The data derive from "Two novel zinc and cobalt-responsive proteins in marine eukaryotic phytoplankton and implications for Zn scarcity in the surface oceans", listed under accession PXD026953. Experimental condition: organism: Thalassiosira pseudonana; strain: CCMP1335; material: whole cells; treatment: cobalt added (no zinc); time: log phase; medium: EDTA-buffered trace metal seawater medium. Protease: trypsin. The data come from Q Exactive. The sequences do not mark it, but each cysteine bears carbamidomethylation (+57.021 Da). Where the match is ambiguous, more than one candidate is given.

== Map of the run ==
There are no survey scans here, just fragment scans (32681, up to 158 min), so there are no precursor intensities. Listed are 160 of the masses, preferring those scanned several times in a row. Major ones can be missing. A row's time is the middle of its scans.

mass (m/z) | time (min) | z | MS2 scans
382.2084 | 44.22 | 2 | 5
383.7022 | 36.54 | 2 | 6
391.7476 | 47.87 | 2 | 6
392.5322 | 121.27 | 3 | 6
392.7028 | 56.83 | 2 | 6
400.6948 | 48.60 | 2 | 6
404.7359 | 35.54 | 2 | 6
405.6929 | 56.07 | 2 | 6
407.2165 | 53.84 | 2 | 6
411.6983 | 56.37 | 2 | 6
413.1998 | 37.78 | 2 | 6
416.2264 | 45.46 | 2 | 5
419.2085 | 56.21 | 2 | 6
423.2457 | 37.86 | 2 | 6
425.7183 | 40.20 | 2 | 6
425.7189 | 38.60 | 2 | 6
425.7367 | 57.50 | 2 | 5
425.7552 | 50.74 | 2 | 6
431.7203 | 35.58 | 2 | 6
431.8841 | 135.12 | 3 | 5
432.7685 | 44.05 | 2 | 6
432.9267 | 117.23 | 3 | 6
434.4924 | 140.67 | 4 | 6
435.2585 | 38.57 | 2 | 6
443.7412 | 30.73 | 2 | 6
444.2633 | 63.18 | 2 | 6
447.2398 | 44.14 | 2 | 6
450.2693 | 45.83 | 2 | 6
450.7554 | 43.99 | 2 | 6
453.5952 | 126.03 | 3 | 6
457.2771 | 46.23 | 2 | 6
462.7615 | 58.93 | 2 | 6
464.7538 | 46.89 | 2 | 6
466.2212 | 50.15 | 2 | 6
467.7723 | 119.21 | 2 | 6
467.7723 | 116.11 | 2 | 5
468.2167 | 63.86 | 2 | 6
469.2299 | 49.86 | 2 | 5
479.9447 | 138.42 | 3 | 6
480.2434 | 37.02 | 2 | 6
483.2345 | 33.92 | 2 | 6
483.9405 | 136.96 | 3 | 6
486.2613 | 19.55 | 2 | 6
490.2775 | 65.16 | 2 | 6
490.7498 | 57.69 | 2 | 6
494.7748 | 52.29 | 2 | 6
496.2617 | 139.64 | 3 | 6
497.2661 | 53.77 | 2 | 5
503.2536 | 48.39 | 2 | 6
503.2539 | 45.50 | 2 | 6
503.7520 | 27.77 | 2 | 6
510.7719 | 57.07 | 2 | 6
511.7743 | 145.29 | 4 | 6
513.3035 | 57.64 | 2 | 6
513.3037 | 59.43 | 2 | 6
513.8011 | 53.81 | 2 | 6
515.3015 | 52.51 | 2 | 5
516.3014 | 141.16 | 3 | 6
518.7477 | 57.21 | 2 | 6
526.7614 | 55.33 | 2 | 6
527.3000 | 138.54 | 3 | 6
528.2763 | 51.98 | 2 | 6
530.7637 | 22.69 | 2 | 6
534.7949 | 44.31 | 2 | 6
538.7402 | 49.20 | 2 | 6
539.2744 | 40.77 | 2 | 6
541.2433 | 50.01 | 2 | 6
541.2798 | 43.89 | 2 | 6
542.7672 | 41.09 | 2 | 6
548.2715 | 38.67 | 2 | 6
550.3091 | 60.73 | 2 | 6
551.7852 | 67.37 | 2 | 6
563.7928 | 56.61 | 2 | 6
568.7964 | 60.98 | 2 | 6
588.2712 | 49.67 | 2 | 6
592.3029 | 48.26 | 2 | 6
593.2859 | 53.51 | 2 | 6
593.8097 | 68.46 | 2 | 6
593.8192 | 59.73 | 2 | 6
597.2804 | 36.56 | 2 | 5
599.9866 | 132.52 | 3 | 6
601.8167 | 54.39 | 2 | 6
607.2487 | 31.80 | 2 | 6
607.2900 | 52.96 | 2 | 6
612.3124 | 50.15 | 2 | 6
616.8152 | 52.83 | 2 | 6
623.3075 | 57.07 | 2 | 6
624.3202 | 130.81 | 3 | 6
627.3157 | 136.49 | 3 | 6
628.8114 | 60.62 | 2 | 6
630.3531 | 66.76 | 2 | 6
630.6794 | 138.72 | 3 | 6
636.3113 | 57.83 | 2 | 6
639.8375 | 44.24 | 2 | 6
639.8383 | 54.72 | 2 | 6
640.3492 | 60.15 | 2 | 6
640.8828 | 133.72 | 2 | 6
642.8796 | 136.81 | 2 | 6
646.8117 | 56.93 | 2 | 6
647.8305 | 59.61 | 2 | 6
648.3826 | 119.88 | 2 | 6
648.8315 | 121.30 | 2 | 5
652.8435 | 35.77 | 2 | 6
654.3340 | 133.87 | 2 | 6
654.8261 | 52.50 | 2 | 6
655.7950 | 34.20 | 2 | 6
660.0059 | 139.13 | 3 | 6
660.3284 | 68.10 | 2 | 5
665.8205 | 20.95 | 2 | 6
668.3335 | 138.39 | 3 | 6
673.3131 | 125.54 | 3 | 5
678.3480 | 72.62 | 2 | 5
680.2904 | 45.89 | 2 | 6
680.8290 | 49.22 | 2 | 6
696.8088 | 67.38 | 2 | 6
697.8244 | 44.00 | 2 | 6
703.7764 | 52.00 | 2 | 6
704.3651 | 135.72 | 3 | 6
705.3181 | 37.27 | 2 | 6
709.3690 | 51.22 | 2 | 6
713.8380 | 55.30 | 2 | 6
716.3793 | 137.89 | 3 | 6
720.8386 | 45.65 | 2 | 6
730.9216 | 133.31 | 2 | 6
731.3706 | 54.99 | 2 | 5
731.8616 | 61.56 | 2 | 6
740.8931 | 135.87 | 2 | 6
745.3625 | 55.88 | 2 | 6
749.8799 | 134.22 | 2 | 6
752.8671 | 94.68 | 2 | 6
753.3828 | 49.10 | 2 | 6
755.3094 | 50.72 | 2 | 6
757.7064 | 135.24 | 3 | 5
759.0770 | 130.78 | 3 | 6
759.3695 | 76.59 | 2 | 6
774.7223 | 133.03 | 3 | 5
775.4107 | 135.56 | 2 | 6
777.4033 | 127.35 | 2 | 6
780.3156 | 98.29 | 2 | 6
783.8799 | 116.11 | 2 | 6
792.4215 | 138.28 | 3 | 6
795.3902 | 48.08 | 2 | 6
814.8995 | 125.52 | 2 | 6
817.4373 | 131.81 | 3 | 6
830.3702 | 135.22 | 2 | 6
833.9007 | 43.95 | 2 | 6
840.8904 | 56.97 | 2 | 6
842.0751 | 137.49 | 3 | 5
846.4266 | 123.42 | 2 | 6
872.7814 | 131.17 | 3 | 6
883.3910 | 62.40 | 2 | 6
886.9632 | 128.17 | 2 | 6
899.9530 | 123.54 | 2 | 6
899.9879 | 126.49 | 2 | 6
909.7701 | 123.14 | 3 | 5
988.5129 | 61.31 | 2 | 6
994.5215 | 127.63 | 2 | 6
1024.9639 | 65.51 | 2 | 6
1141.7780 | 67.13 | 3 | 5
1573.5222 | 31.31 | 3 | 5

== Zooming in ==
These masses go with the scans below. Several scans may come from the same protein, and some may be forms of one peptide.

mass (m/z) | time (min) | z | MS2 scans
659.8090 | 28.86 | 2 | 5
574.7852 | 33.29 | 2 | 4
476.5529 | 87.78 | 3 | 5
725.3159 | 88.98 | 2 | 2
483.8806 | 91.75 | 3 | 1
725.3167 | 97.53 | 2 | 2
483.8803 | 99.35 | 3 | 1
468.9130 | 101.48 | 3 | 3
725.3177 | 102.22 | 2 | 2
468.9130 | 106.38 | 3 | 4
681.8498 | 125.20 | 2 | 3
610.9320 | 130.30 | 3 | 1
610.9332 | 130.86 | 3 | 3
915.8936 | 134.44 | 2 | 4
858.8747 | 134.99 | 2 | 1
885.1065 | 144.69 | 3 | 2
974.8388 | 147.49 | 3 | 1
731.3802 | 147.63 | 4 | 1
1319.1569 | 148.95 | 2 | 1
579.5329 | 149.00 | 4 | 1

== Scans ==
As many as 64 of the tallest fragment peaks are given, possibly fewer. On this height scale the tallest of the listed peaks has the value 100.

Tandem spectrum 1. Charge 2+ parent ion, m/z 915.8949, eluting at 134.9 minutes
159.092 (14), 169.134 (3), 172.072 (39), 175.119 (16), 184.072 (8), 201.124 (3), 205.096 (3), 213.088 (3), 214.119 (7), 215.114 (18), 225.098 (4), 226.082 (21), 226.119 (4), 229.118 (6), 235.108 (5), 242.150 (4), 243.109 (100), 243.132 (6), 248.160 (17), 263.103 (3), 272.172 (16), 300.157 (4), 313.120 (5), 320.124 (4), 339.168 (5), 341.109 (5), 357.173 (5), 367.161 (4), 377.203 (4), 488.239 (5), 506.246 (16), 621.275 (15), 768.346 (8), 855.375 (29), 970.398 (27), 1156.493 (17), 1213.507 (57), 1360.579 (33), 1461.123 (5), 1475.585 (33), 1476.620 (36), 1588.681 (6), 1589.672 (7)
Fragment ions:
159.092  Imm-W
172.072  b2
201.124  int(LD-CO)
205.096  int(FG)
215.114  a3
225.098  b3-H2O
226.082  b3-NH3
229.118  int(LD)
235.108  int(SF)
242.150  int(GAL)
243.109  b3
248.160  y2
263.103  int(DF)
300.157  int(ALD)
320.124  int(DFG)
339.168  b4-NH3
377.203  y3
488.239  y4-H2O
506.246  y4
621.275  y5
768.346  y6
855.375  y7
970.398  y8
1156.493  y9
1213.507  y10
1360.579  y11
1475.585  y12
1588.681  y13
1589.672  y13+i
Peptide call: NGALDFGWDSFDEETK - 99%
From: Fucoxanthin chlorophyll a/c protein 2 (Lhcf2, B8CEV8, Thalassiosira pseudonana)

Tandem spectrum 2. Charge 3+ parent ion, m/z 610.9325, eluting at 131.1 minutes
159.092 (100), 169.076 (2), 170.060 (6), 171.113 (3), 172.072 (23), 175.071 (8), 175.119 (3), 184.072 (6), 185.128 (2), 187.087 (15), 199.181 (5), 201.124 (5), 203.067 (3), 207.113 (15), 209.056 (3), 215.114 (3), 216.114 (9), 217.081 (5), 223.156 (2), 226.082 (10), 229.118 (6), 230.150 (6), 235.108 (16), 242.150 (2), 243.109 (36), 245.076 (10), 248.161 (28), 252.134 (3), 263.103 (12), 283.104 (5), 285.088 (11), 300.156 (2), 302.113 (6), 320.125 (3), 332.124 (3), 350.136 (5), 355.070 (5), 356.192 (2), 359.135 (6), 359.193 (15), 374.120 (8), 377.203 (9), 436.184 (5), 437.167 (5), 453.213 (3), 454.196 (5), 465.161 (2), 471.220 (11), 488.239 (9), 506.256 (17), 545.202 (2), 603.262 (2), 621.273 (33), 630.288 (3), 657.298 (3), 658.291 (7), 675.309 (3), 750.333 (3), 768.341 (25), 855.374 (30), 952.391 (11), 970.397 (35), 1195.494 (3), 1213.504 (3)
Same neutral mass as scan 1, at another charge, but 4 min earlier. The peaks in common include that scan's b3, y2, y3, y5, y6, y7, y8 and y10.
Fragment ions:
159.092  Imm-W
172.072  b2
175.071  int(DS-CO)
185.128  int(AL)
201.124  int(LD-CO)
203.067  int(DS)
207.113  int(SF-CO)
215.114  a3
217.081  int(DE-CO)
226.082  b3-NH3
229.118  int(LD)
230.150  y2-H2O
235.108  int(SF)
242.150  int(GAL)
243.109  b3
245.076  int(DE)
248.161  y2
263.103  int(DF)
300.156  int(ALD)
302.113  int(WD)
320.125  int(DFG)
332.124  int(DSF-H2O)
350.136  int(DSF)
356.192  b4
359.135  int(GWD)
359.193  y3-H2O
374.120  int(DEE)
377.203  y3
453.213  b5-H2O
454.196  b5-NH3
465.161  int(DSFD)
471.220  b5
488.239  y4-H2O
603.262  y5-H2O
621.273  y5
657.298  b7-H2O
675.309  b7
750.333  y6-H2O
768.341  y6
855.374  y7
952.391  y8-H2O
970.397  y8
1195.494  y10-H2O
1213.504  y10
Peptide call: NGALDFGWDSFDEETK - 99%
From: Fucoxanthin chlorophyll a/c protein 2 (Lhcf2, B8CEV8, Thalassiosira pseudonana)

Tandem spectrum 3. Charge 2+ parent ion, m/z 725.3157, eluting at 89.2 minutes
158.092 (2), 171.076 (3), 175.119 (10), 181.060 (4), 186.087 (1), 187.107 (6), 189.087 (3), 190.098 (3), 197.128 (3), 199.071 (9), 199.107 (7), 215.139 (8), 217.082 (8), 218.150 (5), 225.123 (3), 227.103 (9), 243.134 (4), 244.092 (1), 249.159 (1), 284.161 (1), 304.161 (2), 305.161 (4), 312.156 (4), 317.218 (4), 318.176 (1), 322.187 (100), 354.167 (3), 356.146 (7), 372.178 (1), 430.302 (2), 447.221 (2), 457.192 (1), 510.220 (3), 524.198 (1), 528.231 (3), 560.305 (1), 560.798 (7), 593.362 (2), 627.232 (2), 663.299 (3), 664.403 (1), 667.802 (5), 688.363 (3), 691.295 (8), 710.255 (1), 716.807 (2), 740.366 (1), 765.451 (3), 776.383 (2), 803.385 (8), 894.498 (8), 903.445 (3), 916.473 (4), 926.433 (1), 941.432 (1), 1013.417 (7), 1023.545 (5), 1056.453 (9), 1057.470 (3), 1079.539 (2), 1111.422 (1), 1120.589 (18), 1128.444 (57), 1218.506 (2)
Fragment ions:
158.092  y1-NH3
175.119  y1
187.107  a2
305.161  y2-NH3
322.187  y2
524.198  b5
667.802  y12²⁺
710.255  b7
716.807  prec-NH3²⁺
740.366  y6
926.433  y8
1013.417  b10
1128.444  b11
1218.506  y11-NH3
Peptide call: DVTGEGEFVGDFR plus a sodium ion in place of a proton (+21.982 Da), site not determined - 90%
From: Fucoxanthin chlorophyll a/c protein 2 (Lhcf2, B8CEV8, Thalassiosira pseudonana)

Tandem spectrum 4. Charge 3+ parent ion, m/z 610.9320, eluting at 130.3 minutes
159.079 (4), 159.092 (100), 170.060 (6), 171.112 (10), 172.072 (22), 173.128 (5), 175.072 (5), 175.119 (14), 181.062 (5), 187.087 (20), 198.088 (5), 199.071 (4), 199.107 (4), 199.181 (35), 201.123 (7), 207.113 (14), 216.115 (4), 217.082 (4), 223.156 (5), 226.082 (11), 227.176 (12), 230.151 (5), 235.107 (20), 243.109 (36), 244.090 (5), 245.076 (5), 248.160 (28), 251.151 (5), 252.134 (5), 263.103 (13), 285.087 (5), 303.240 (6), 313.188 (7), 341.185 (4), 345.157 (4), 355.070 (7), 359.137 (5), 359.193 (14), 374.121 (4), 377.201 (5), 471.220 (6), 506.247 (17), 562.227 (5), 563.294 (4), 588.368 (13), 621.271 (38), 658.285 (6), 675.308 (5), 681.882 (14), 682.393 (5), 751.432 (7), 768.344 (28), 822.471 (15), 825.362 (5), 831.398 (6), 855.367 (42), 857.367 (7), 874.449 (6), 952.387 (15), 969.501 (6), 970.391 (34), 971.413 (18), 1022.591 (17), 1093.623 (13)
The same neutral mass as scan 1, at another charge, but 5 min earlier. Recurring here: that scan's b3, y2, y3, y4, y5, y6, y7 and y8.
Fragment ions:
159.092  Imm-W
172.072  b2
207.113  int(SF-CO)
217.082  int(DE-CO)
226.082  b3-NH3
230.151  y2-H2O
235.107  int(SF)
243.109  b3
245.076  int(DE)
248.160  y2
263.103  int(DF)
359.137  int(GWD)
359.193  y3-H2O
374.121  int(DEE)
377.201  y3
471.220  b5
506.247  y4
621.271  y5
658.285  b7-NH3
675.308  b7
768.344  y6
855.367  y7
952.387  y8-H2O
970.391  y8
Peptide call: NGALDFGWDSFDEETK - 99%
From: Fucoxanthin chlorophyll a/c protein 2 (Lhcf2, B8CEV8, Thalassiosira pseudonana)

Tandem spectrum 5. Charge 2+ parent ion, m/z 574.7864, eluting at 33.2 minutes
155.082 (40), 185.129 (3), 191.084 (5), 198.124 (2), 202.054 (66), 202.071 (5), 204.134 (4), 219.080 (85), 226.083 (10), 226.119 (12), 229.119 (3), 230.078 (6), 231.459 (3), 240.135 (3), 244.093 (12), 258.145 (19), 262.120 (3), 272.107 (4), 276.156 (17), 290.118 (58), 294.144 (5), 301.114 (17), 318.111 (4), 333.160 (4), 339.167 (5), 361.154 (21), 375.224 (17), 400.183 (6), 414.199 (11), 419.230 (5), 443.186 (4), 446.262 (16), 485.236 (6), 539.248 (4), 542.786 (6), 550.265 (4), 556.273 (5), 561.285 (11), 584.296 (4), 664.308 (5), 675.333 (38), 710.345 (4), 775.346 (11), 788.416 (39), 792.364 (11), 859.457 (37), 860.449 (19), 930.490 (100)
Fragment ions:
155.082  b2-CH4SO
185.129  int(AI)
191.084  a2
219.080  b2
226.119  b3-CH4SO
229.119  int(VE)
230.078  int(ND)
258.145  y2-H2O
262.120  a3
272.107  b3-H2O
276.156  y2
290.118  b3
301.114  int(NDA)
333.160  a4
361.154  b4
375.224  y3
400.183  int(NDAV)
414.199  int(AIND)
446.262  y4
542.786  prec-CH4SO²⁺
561.285  y5
675.333  y6
710.345  b8-CH4SO
788.416  y7
859.457  y8
930.490  y9
Peptide call: AM(+15.99)AAINDAVEK - 99%
From: Uncharacterized protein (THAPSDRAFT_10417, B8LCK9, Thalassiosira pseudonana)

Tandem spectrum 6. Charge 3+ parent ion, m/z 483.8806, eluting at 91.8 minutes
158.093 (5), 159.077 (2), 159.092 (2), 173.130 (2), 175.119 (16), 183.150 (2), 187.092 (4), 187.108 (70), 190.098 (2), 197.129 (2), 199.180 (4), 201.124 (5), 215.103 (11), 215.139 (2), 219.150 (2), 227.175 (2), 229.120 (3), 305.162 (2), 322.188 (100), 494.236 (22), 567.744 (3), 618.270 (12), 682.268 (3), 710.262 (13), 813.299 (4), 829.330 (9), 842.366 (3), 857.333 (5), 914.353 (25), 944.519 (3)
Same neutral mass as scan 3, in a different charge state, but 3 min later. The peaks in common include scan 3's b7, y1 and y2.
Fragment ions:
158.093  y1-NH3
159.077  int(TG)
173.130  int(VT-CO)
175.119  y1
187.108  a2
201.124  int(VT)
215.103  b2
305.162  y2-NH3
322.188  y2
494.236  y4
567.744  y10²⁺
618.270  y11²⁺
682.268  a7
710.262  b7
829.330  a8
857.333  b8
Peptide call: DVTGEGEFVGDFR, carrying a sodium ion in place of a proton (+21.982 Da) at an undetermined site - 90%
From: Fucoxanthin chlorophyll a/c protein 2 (Lhcf2, B8CEV8, Thalassiosira pseudonana)

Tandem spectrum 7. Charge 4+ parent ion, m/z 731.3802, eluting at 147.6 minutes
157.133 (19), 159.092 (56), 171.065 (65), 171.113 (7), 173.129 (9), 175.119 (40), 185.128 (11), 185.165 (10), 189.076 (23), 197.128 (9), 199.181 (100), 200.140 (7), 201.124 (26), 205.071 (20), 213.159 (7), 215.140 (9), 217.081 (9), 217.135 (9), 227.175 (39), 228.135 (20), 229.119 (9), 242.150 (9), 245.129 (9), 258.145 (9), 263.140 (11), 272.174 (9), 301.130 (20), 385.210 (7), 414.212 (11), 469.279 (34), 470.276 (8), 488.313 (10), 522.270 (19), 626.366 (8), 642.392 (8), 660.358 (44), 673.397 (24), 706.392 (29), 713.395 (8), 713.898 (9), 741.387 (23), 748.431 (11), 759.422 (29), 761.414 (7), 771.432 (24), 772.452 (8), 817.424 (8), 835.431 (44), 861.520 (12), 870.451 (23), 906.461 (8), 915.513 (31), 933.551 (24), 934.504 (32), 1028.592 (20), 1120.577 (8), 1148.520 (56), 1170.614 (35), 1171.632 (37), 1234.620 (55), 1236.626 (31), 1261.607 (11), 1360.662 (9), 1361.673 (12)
Fragment ions:
258.145  y2-H2O
488.313  y4
626.366  b5
660.358  y6
713.395  a6
741.387  b6
759.422  y7
915.513  y9
1028.592  y10
1148.520  b9
1261.607  b10
1360.662  b11
1361.673  b11+i
Peptide call: IREINDEYDLVGTGM(+15.99)TALGVVGDLVEK - 90%
From: Uncharacterized protein (THAPSDRAFT_10417, B8LCK9, Thalassiosira pseudonana)

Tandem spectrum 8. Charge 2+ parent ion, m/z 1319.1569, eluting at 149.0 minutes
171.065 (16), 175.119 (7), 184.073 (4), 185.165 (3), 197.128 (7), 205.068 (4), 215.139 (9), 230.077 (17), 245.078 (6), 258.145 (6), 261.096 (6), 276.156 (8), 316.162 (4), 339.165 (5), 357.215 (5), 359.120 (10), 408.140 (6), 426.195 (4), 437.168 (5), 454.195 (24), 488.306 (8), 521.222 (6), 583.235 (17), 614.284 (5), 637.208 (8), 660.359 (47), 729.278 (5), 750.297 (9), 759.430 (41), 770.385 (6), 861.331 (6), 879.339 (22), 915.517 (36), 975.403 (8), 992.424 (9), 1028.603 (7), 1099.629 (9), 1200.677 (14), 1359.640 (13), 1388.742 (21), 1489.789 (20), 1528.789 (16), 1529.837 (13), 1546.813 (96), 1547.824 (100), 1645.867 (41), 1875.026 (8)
Relative to scan 7, this peptide measures about 285.19 Da lighter. The peaks in common include scan 7's y4, y6, y7, y9 and y10.
Fragment ions:
215.139  a2
230.077  int(ND)
245.078  int(DE)
258.145  y2-H2O
276.156  y2
339.165  b3-H2O
357.215  y3-H2O
359.120  int(NDE)
408.140  int(DEY)
454.195  b4-H2O
488.306  y4
521.222  int(EYDL)
583.235  b5-H2O
660.359  y6
759.430  y7
861.331  b7-H2O
879.339  b7
915.517  y9
975.403  b8-NH3
992.424  b8
1028.603  y10
1099.629  y11
1200.677  y12
1388.742  y14
1489.789  y15
1528.789  y16-H2O
1546.813  y16
1547.824  y16+i
1645.867  y17
Peptide call: EINDEYDLVGTGMTALGVVGDLVEK - 99%
From: Uncharacterized protein (THAPSDRAFT_10417, B8LCK9, Thalassiosira pseudonana)

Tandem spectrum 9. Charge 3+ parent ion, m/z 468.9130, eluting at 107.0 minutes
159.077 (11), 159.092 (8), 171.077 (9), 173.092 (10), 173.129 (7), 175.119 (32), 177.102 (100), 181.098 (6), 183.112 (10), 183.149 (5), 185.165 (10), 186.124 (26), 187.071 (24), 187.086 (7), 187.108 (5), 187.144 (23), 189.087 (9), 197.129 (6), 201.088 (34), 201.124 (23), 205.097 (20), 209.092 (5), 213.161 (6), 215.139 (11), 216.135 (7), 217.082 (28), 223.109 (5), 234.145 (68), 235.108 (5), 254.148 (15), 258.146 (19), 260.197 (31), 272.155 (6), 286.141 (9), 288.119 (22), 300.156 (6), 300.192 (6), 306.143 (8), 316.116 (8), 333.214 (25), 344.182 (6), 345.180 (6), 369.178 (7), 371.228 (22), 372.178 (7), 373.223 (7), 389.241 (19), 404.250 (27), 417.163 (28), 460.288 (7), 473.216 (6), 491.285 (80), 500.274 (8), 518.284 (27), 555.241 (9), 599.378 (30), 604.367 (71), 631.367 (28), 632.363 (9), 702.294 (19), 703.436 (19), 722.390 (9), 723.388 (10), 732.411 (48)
Fragment ions:
189.087  a2
216.135  y2-H2O
217.082  b2
234.145  y2
258.146  int(SAV)
286.141  int(EVG)
288.119  b3
300.156  int(AEV)
300.192  int(VLS)
316.116  int(DAE)
333.214  y3
345.180  int(SAVS)
371.228  int(VLSA)
404.250  y4
417.163  b4
491.285  y5
555.241  b6-H2O
604.367  y6
702.294  b7
703.436  y7
Peptide call: TDAEVGEVLSAVSK - 99%
From: Uncharacterized protein (THAPSDRAFT_10417, B8LCK9, Thalassiosira pseudonana)

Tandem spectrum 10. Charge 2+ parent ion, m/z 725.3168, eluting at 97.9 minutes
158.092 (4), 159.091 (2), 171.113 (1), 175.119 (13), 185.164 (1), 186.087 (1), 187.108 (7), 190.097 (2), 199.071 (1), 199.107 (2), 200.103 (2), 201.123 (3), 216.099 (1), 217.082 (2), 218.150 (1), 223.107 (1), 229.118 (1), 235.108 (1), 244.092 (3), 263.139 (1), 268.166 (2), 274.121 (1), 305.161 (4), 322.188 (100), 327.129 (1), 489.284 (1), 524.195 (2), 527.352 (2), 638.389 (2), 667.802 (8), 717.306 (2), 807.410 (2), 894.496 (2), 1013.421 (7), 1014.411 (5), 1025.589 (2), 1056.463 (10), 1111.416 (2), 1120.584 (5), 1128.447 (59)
Fragment ions: -
Peptide call: not identified

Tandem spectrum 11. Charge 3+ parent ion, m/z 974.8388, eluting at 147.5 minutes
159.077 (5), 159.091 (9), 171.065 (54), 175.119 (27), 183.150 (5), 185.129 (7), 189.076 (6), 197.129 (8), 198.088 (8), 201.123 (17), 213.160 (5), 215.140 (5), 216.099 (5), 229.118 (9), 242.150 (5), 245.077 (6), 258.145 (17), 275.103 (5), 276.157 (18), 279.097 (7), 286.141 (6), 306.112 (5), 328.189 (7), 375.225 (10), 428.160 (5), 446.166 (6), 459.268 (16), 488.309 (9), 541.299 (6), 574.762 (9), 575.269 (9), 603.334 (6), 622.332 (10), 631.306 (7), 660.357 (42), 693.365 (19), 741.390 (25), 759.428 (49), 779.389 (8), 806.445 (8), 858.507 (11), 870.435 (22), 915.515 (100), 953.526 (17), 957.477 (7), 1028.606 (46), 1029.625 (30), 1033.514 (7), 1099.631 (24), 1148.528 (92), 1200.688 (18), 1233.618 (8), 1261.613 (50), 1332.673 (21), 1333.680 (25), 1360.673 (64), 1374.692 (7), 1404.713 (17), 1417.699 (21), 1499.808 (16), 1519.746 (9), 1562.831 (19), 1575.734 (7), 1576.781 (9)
The same neutral mass as scan 7, in a different charge state and at about the same time. The peaks in common include scan 7's b9, b10, b11, y4, y6, y7, y9 and y10.
Fragment ions:
159.077  int(GT)
185.129  int(AL)
198.088  int(GTG-H2O)
201.123  int(DL-CO)
213.160  int(LV)
216.099  int(GTG)
229.118  int(DL)
242.150  int(ALG)
245.077  int(DE)
258.145  y2-H2O
276.157  y2
279.097  int(YD)
286.141  int(GDL)
306.112  int(TGM(+15.99))
328.189  int(DLV)
375.225  y3
488.309  y4
574.762  b9²⁺
575.269  b9²⁺+i
603.334  y5
631.306  b10²⁺
660.357  y6
741.390  b6
759.428  y7
779.389  b14-H2O²⁺
858.507  y8
870.435  b7
915.515  y9
1028.606  y10
1033.514  b8
1099.631  y11
1148.528  b9
1200.688  y12
1233.618  a10
1261.613  b10
1360.673  b11
1417.699  b12
1562.831  y16
Peptide call: IREINDEYDLVGTGM(+15.99)TALGVVGDLVEK - 90%
From: Uncharacterized protein (THAPSDRAFT_10417, B8LCK9, Thalassiosira pseudonana)

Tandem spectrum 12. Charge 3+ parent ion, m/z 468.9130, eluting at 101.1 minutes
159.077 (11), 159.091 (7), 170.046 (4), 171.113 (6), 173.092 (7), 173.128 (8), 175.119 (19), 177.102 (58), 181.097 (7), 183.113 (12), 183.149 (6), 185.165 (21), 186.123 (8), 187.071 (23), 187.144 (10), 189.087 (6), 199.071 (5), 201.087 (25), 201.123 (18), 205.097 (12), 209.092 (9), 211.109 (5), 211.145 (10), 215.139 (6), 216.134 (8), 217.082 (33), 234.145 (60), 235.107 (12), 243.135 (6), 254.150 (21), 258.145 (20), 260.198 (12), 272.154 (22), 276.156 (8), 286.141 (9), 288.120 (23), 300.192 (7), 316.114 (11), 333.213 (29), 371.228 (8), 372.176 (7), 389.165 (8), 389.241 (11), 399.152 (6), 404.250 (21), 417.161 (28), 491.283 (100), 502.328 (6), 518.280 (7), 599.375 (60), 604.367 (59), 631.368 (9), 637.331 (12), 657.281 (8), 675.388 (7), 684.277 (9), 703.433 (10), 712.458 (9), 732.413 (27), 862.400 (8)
Same precursor as scan 9, but 6 min earlier. Recurring here: that scan's b3, b4, y2, y3, y4, y5, y6 and y7.
Fragment ions:
189.087  a2
199.071  b2-H2O
216.134  y2-H2O
217.082  b2
234.145  y2
258.145  int(SAV)
286.141  int(EVG)
288.120  b3
300.192  int(VLS)
316.114  int(DAE)
333.213  y3
371.228  int(VLSA)
389.165  a4
399.152  b4-H2O
404.250  y4
417.161  b4
491.283  y5
604.367  y6
684.277  b7-H2O
703.433  y7
Peptide call: TDAEVGEVLSAVSK - 99%
From: Uncharacterized protein (THAPSDRAFT_10417, B8LCK9, Thalassiosira pseudonana)

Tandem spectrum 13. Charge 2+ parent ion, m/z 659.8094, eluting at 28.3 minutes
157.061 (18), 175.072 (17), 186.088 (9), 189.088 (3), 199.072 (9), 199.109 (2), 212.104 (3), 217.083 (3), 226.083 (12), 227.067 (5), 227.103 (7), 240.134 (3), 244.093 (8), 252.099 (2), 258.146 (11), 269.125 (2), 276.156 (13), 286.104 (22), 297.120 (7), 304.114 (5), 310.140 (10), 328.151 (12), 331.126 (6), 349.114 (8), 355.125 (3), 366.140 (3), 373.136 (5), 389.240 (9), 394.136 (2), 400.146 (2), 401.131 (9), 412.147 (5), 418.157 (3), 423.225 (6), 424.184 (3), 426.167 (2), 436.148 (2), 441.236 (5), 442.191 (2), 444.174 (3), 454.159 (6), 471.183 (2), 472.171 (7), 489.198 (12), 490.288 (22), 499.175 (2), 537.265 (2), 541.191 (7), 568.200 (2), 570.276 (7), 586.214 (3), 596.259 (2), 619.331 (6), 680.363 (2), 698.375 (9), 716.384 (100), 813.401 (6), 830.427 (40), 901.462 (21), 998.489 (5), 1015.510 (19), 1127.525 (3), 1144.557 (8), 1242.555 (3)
Fragment ions:
157.061  b2-H2O
175.072  b2
186.088  int(NA)
189.088  int(SE-CO)
199.072  int(SE-H2O)
199.109  int(PE-CO)
212.104  int(NP)
217.083  int(SE)
226.083  int(EN-H2O)
227.103  int(PE)
244.093  int(EN)
258.146  y2-H2O
276.156  y2
286.104  b3-H2O
304.114  b3
310.140  int(PET-H2O)
328.151  int(PET)
331.126  int(SEN)
389.240  y3
400.146  b4-H2O
401.131  b4-NH3
418.157  b4
441.236  int(PETI)
442.191  int(NPET)
471.183  b5-H2O
472.171  b5-NH3
489.198  b5
490.288  y4
570.276  int(PETIE)
586.214  b6-NH3
619.331  y5
698.375  y6-H2O
716.384  y6
813.401  y7-NH3
830.427  y7
901.462  y8
998.489  y9-NH3
1015.510  y9
1127.525  y10-NH3
1144.557  y10
Peptide call: SSENANPETIEK - 99%
From: Uncharacterized protein (THAPSDRAFT_10417, B8LCK9, Thalassiosira pseudonana)

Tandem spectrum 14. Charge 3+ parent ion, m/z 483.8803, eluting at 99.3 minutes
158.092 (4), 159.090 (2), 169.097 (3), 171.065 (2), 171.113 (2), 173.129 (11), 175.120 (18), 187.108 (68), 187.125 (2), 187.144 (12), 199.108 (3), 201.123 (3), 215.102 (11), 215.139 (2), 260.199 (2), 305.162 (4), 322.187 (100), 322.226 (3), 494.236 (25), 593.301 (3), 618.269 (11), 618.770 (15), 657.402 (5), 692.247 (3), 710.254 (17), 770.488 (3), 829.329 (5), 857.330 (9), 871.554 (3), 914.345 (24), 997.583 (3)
Same precursor as scan 6, but 8 min later. Recurring here: that scan's b2, b7, b8, y1, y2, y4 and y11²⁺.
Fragment ions:
158.092  y1-NH3
173.129  int(VT-CO)
175.120  y1
187.108  a2
201.123  int(VT)
215.102  b2
305.162  y2-NH3
322.187  y2
494.236  y4
593.301  y5
618.269  y11²⁺
618.770  y11²⁺+i
692.247  b7-H2O
710.254  b7
829.329  a8
857.330  b8
Peptide call: DVTGEGEFVGDFR, carrying a sodium ion in place of a proton (+21.982 Da) at an undetermined site - 90%
From: Fucoxanthin chlorophyll a/c protein 2 (Lhcf2, B8CEV8, Thalassiosira pseudonana)

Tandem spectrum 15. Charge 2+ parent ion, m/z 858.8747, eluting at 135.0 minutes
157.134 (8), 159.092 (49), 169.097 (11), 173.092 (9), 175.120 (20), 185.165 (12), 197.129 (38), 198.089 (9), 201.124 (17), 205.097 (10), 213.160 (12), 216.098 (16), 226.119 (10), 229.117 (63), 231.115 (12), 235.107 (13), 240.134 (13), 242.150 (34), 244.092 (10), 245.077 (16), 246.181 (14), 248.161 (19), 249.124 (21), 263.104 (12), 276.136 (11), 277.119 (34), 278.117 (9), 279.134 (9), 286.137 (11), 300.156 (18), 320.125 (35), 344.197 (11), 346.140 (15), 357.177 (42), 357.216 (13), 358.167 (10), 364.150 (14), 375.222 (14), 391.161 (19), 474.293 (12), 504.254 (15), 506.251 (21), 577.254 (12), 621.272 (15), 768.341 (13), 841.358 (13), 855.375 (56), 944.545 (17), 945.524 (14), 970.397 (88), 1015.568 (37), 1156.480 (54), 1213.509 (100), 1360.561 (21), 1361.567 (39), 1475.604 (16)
Against scan 4, the neutral mass is about 114.04 Da lighter. Recurring here: that scan's y2, y4, y5, y6, y7 and y8. Moved by the same mass: scan 4's b5 to 357.177 (b4 here).
Fragment ions:
159.092  Imm-W
201.124  int(LD-CO)
205.097  int(FG)
229.117  int(LD)
235.107  int(SF)
242.150  b3
245.077  int(DE)
248.161  y2
263.104  int(DF)
300.156  int(ALD)
320.125  int(DFG)
357.177  b4
506.251  y4
621.272  y5
768.341  y6
855.375  y7
970.397  y8
1156.480  y9
1213.509  y10
1360.561  y11
1475.604  y12
Peptide call: GALDFGWDSFDEETK - 99%
From: Fucoxanthin chlorophyll a/c protein 2 (Lhcf2, B8CEV8, Thalassiosira pseudonana)

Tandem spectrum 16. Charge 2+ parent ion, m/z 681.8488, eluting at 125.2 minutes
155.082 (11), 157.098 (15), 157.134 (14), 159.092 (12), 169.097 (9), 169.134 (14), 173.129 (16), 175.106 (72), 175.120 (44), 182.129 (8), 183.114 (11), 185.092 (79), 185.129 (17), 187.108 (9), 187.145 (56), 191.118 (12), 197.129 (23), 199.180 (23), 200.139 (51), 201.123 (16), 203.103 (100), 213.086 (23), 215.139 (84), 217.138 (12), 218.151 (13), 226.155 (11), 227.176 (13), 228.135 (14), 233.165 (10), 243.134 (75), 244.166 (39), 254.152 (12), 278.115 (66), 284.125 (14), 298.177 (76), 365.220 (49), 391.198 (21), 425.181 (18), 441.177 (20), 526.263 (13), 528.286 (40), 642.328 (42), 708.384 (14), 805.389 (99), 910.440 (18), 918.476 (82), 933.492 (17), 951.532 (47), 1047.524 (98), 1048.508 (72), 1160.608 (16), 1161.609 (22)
Fragment ions:
175.106  a2
185.092  b2-H2O
187.145  int(TI-CO)
197.129  int(TI-H2O)
200.139  y2-H2O
201.123  y2-NH3
203.103  b2
215.139  int(TI)
218.151  y2
243.134  int(IE)
278.115  int(YN)
298.177  b3-H2O
365.220  y3
391.198  int(IYN)
425.181  int(NYF)
441.177  int(YNY)
528.286  y4
642.328  y5
805.389  y6
918.476  y7
1047.524  y8
1160.608  y9
1161.609  y9+i
Peptide call: TTIEIYNYFAK - 99%
From: Uncharacterized protein (THAPSDRAFT_10417, B8LCK9, Thalassiosira pseudonana)

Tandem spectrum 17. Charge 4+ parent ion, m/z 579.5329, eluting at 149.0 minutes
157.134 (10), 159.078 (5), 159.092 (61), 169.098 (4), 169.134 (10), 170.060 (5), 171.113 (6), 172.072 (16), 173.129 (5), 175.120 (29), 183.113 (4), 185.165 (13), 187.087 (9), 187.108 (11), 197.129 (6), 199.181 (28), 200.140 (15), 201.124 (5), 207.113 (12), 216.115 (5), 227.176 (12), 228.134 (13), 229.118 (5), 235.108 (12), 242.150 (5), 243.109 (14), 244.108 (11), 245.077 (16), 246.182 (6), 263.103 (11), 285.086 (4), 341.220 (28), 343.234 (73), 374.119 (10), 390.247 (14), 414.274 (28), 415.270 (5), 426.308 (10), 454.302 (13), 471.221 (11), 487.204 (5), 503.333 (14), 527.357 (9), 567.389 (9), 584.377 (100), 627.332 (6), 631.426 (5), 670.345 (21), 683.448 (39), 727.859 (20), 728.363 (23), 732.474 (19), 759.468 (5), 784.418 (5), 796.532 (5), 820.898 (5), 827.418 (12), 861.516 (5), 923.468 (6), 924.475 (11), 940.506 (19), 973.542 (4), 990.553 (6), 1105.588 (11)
Against scan 2, this peptide measures about 484.33 Da heavier. The peaks in common include that scan's b2, b3 and b5. Shifted by that mass: scan 2's y2 to 732.474 (y6 here), y3 to 861.516 (y7 here), y5 to 1105.588 (y9 here).
Fragment ions:
159.092  Imm-W
172.072  b2
175.120  y1
242.150  int(GAL)
243.109  b3
343.234  int(TKL)
374.119  int(DEE)
390.247  y3
471.221  b5
503.333  y4
631.426  y5
670.345  y11²⁺
727.859  y12²⁺
728.363  y12²⁺+i
732.474  y6
820.898  y13²⁺
861.516  y7
973.542  y8-NH3
990.553  y8
1105.588  y9
Peptide call: NGALDFGWDSFDEETKLSKR - 90%
From: Fucoxanthin chlorophyll a/c protein 2 (Lhcf2, B8CEV8, Thalassiosira pseudonana)

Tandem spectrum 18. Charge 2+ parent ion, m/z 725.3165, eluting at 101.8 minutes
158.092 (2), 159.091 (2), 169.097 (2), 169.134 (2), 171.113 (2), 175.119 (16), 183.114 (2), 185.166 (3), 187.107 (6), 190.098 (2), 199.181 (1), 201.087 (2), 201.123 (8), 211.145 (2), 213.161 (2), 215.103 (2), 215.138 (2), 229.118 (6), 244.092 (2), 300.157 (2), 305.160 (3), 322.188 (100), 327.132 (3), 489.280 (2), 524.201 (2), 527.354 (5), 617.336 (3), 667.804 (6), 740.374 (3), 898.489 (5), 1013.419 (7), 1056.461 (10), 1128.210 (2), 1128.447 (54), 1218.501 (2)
Same neutral mass as scan 14, at another charge, but 2 min later. The peaks in common include scan 14's b2, y1 and y2.
Fragment ions:
158.092  y1-NH3
175.119  y1
183.114  int(VT-H2O)
187.107  a2
201.123  int(VT)
215.103  b2
305.160  y2-NH3
322.188  y2
524.201  b5
667.804  y12²⁺
740.374  y6
1013.419  b10
1128.447  b11
1218.501  y11-NH3
Peptide call: DVTGEGEFVGDFR with a sodium ion in place of a proton (+21.982 Da); the site is not settled - 90%
From: Fucoxanthin chlorophyll a/c protein 2 (Lhcf2, B8CEV8, Thalassiosira pseudonana)

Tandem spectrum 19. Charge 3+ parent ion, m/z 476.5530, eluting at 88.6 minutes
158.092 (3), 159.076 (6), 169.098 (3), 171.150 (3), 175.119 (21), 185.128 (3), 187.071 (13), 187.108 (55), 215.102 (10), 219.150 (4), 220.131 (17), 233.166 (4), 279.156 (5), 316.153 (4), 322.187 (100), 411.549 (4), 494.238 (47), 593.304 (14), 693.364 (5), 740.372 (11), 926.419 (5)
Relative to scan 3, the neutral mass is about 21.98 Da lighter. Shared peaks include scan 3's y1, y2 and y6.
Fragment ions:
158.092  y1-NH3
159.076  int(TG)
175.119  y1
187.071  int(GE)
187.108  a2
215.102  b2
316.153  b3
322.187  y2
494.238  y4
593.304  y5
740.372  y6
Peptide call: DVTGEGEFVGDFR - 99%
From: Fucoxanthin chlorophyll a/c protein 2 (Lhcf2, B8CEV8, Thalassiosira pseudonana)

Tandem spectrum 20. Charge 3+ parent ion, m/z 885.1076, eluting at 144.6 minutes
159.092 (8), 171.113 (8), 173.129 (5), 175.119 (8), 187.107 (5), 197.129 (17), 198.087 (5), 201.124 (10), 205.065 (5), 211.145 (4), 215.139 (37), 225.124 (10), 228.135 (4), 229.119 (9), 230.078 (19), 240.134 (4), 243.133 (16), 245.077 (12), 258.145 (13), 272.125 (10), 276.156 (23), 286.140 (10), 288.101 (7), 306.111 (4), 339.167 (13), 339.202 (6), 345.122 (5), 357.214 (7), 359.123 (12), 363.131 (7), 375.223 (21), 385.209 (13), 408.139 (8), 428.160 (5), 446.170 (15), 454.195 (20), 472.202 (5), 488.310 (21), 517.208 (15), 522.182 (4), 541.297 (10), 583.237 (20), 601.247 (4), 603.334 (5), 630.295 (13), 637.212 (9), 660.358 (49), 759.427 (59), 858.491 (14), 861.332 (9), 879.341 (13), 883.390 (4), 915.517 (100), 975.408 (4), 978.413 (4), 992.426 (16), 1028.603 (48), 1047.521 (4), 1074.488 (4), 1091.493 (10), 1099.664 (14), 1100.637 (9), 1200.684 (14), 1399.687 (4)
Relative to scan 8, the neutral mass is about 16.00 Da heavier. Shared peaks include scan 8's b8, y2, y4, y6, y7, y9, y10 and y12.
Fragment ions:
171.113  int(LG)
201.124  int(DL-CO)
205.065  int(GM(+15.99))
215.139  a2
225.124  b2-H2O
228.135  int(IN)
229.119  int(DL)
230.078  int(ND)
243.133  b2
245.077  int(DE)
258.145  y2-H2O
272.125  int(VGD)
276.156  y2
286.140  int(GDL)
288.101  int(TGM(+15.99)-H2O)
306.111  int(TGM(+15.99))
339.167  b3-H2O
357.214  y3-H2O
359.123  int(NDE)
363.131  int(GTGM(+15.99))
375.223  y3
385.209  int(DLVG)
408.139  int(DEY)
454.195  b4-H2O
472.202  b4
488.310  y4
522.182  int(NDEY)
583.237  b5-H2O
601.247  b5
603.334  y5
660.358  y6
759.427  y7
858.491  y8
861.332  b7-H2O
879.341  b7
915.517  y9
975.408  b8-NH3
992.426  b8
1028.603  y10
1091.493  b9
1200.684  y12
Peptide call: EINDEYDLVGTGM(+15.99)TALGVVGDLVEK - 90%
From: Uncharacterized protein (THAPSDRAFT_10417, B8LCK9, Thalassiosira pseudonana)

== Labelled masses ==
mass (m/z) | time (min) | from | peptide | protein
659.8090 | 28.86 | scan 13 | SSENANPETIEK | Uncharacterized protein (B8LCK9)
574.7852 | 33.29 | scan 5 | AM(+15.99)AAINDAVEK | Uncharacterized protein (B8LCK9)
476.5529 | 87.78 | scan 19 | DVTGEGEFVGDFR | Lhcf2
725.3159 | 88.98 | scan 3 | DVTGEGEFVGDFR with a sodium ion in place of a proton (+21.982 Da); the site is not settled | Lhcf2
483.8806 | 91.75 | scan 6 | DVTGEGEFVGDFR and a sodium ion in place of a proton (+21.982 Da), position not fixed by the fragments | Lhcf2
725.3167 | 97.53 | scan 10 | unknown | -
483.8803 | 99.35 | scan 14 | DVTGEGEFVGDFR with a sodium ion in place of a proton (+21.982 Da) (unlocalised) | Lhcf2
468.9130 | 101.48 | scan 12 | TDAEVGEVLSAVSK | Uncharacterized protein (B8LCK9)
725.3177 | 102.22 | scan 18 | DVTGEGEFVGDFR with a sodium ion in place of a proton (+21.982 Da); the site is not settled | Lhcf2
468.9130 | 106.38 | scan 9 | TDAEVGEVLSAVSK | Uncharacterized protein (B8LCK9)
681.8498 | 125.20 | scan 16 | TTIEIYNYFAK | Uncharacterized protein (B8LCK9)
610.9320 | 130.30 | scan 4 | NGALDFGWDSFDEETK | Lhcf2
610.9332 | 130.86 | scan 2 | NGALDFGWDSFDEETK | Lhcf2
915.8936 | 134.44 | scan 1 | NGALDFGWDSFDEETK | Lhcf2
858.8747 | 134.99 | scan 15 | GALDFGWDSFDEETK | Lhcf2
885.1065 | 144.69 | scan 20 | EINDEYDLVGTGM(+15.99)TALGVVGDLVEK | Uncharacterized protein (B8LCK9)
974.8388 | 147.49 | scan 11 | IREINDEYDLVGTGM(+15.99)TALGVVGDLVEK | Uncharacterized protein (B8LCK9)
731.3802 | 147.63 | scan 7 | IREINDEYDLVGTGM(+15.99)TALGVVGDLVEK | Uncharacterized protein (B8LCK9)
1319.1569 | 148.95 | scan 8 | EINDEYDLVGTGMTALGVVGDLVEK | Uncharacterized protein (B8LCK9)
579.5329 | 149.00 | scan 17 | NGALDFGWDSFDEETKLSKR | Lhcf2

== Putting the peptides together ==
- Scans 1, 2, 3, 4, 6, 14, 15, 17, 18 and 19: 4 peptides of Fucoxanthin chlorophyll a/c protein 2 (Lhcf2, B8CEV8, Thalassiosira pseudonana). These scans cover residues 133-165 of its 198 residues.
- Scans 5, 7, 8, 9, 11, 12, 13, 16 and 20: 6 peptides of Uncharacterized protein (THAPSDRAFT_10417, B8LCK9, Thalassiosira pseudonana). These scans cover residues 90-114, 138-149, 161-187 and 205-215 of its 219 residues.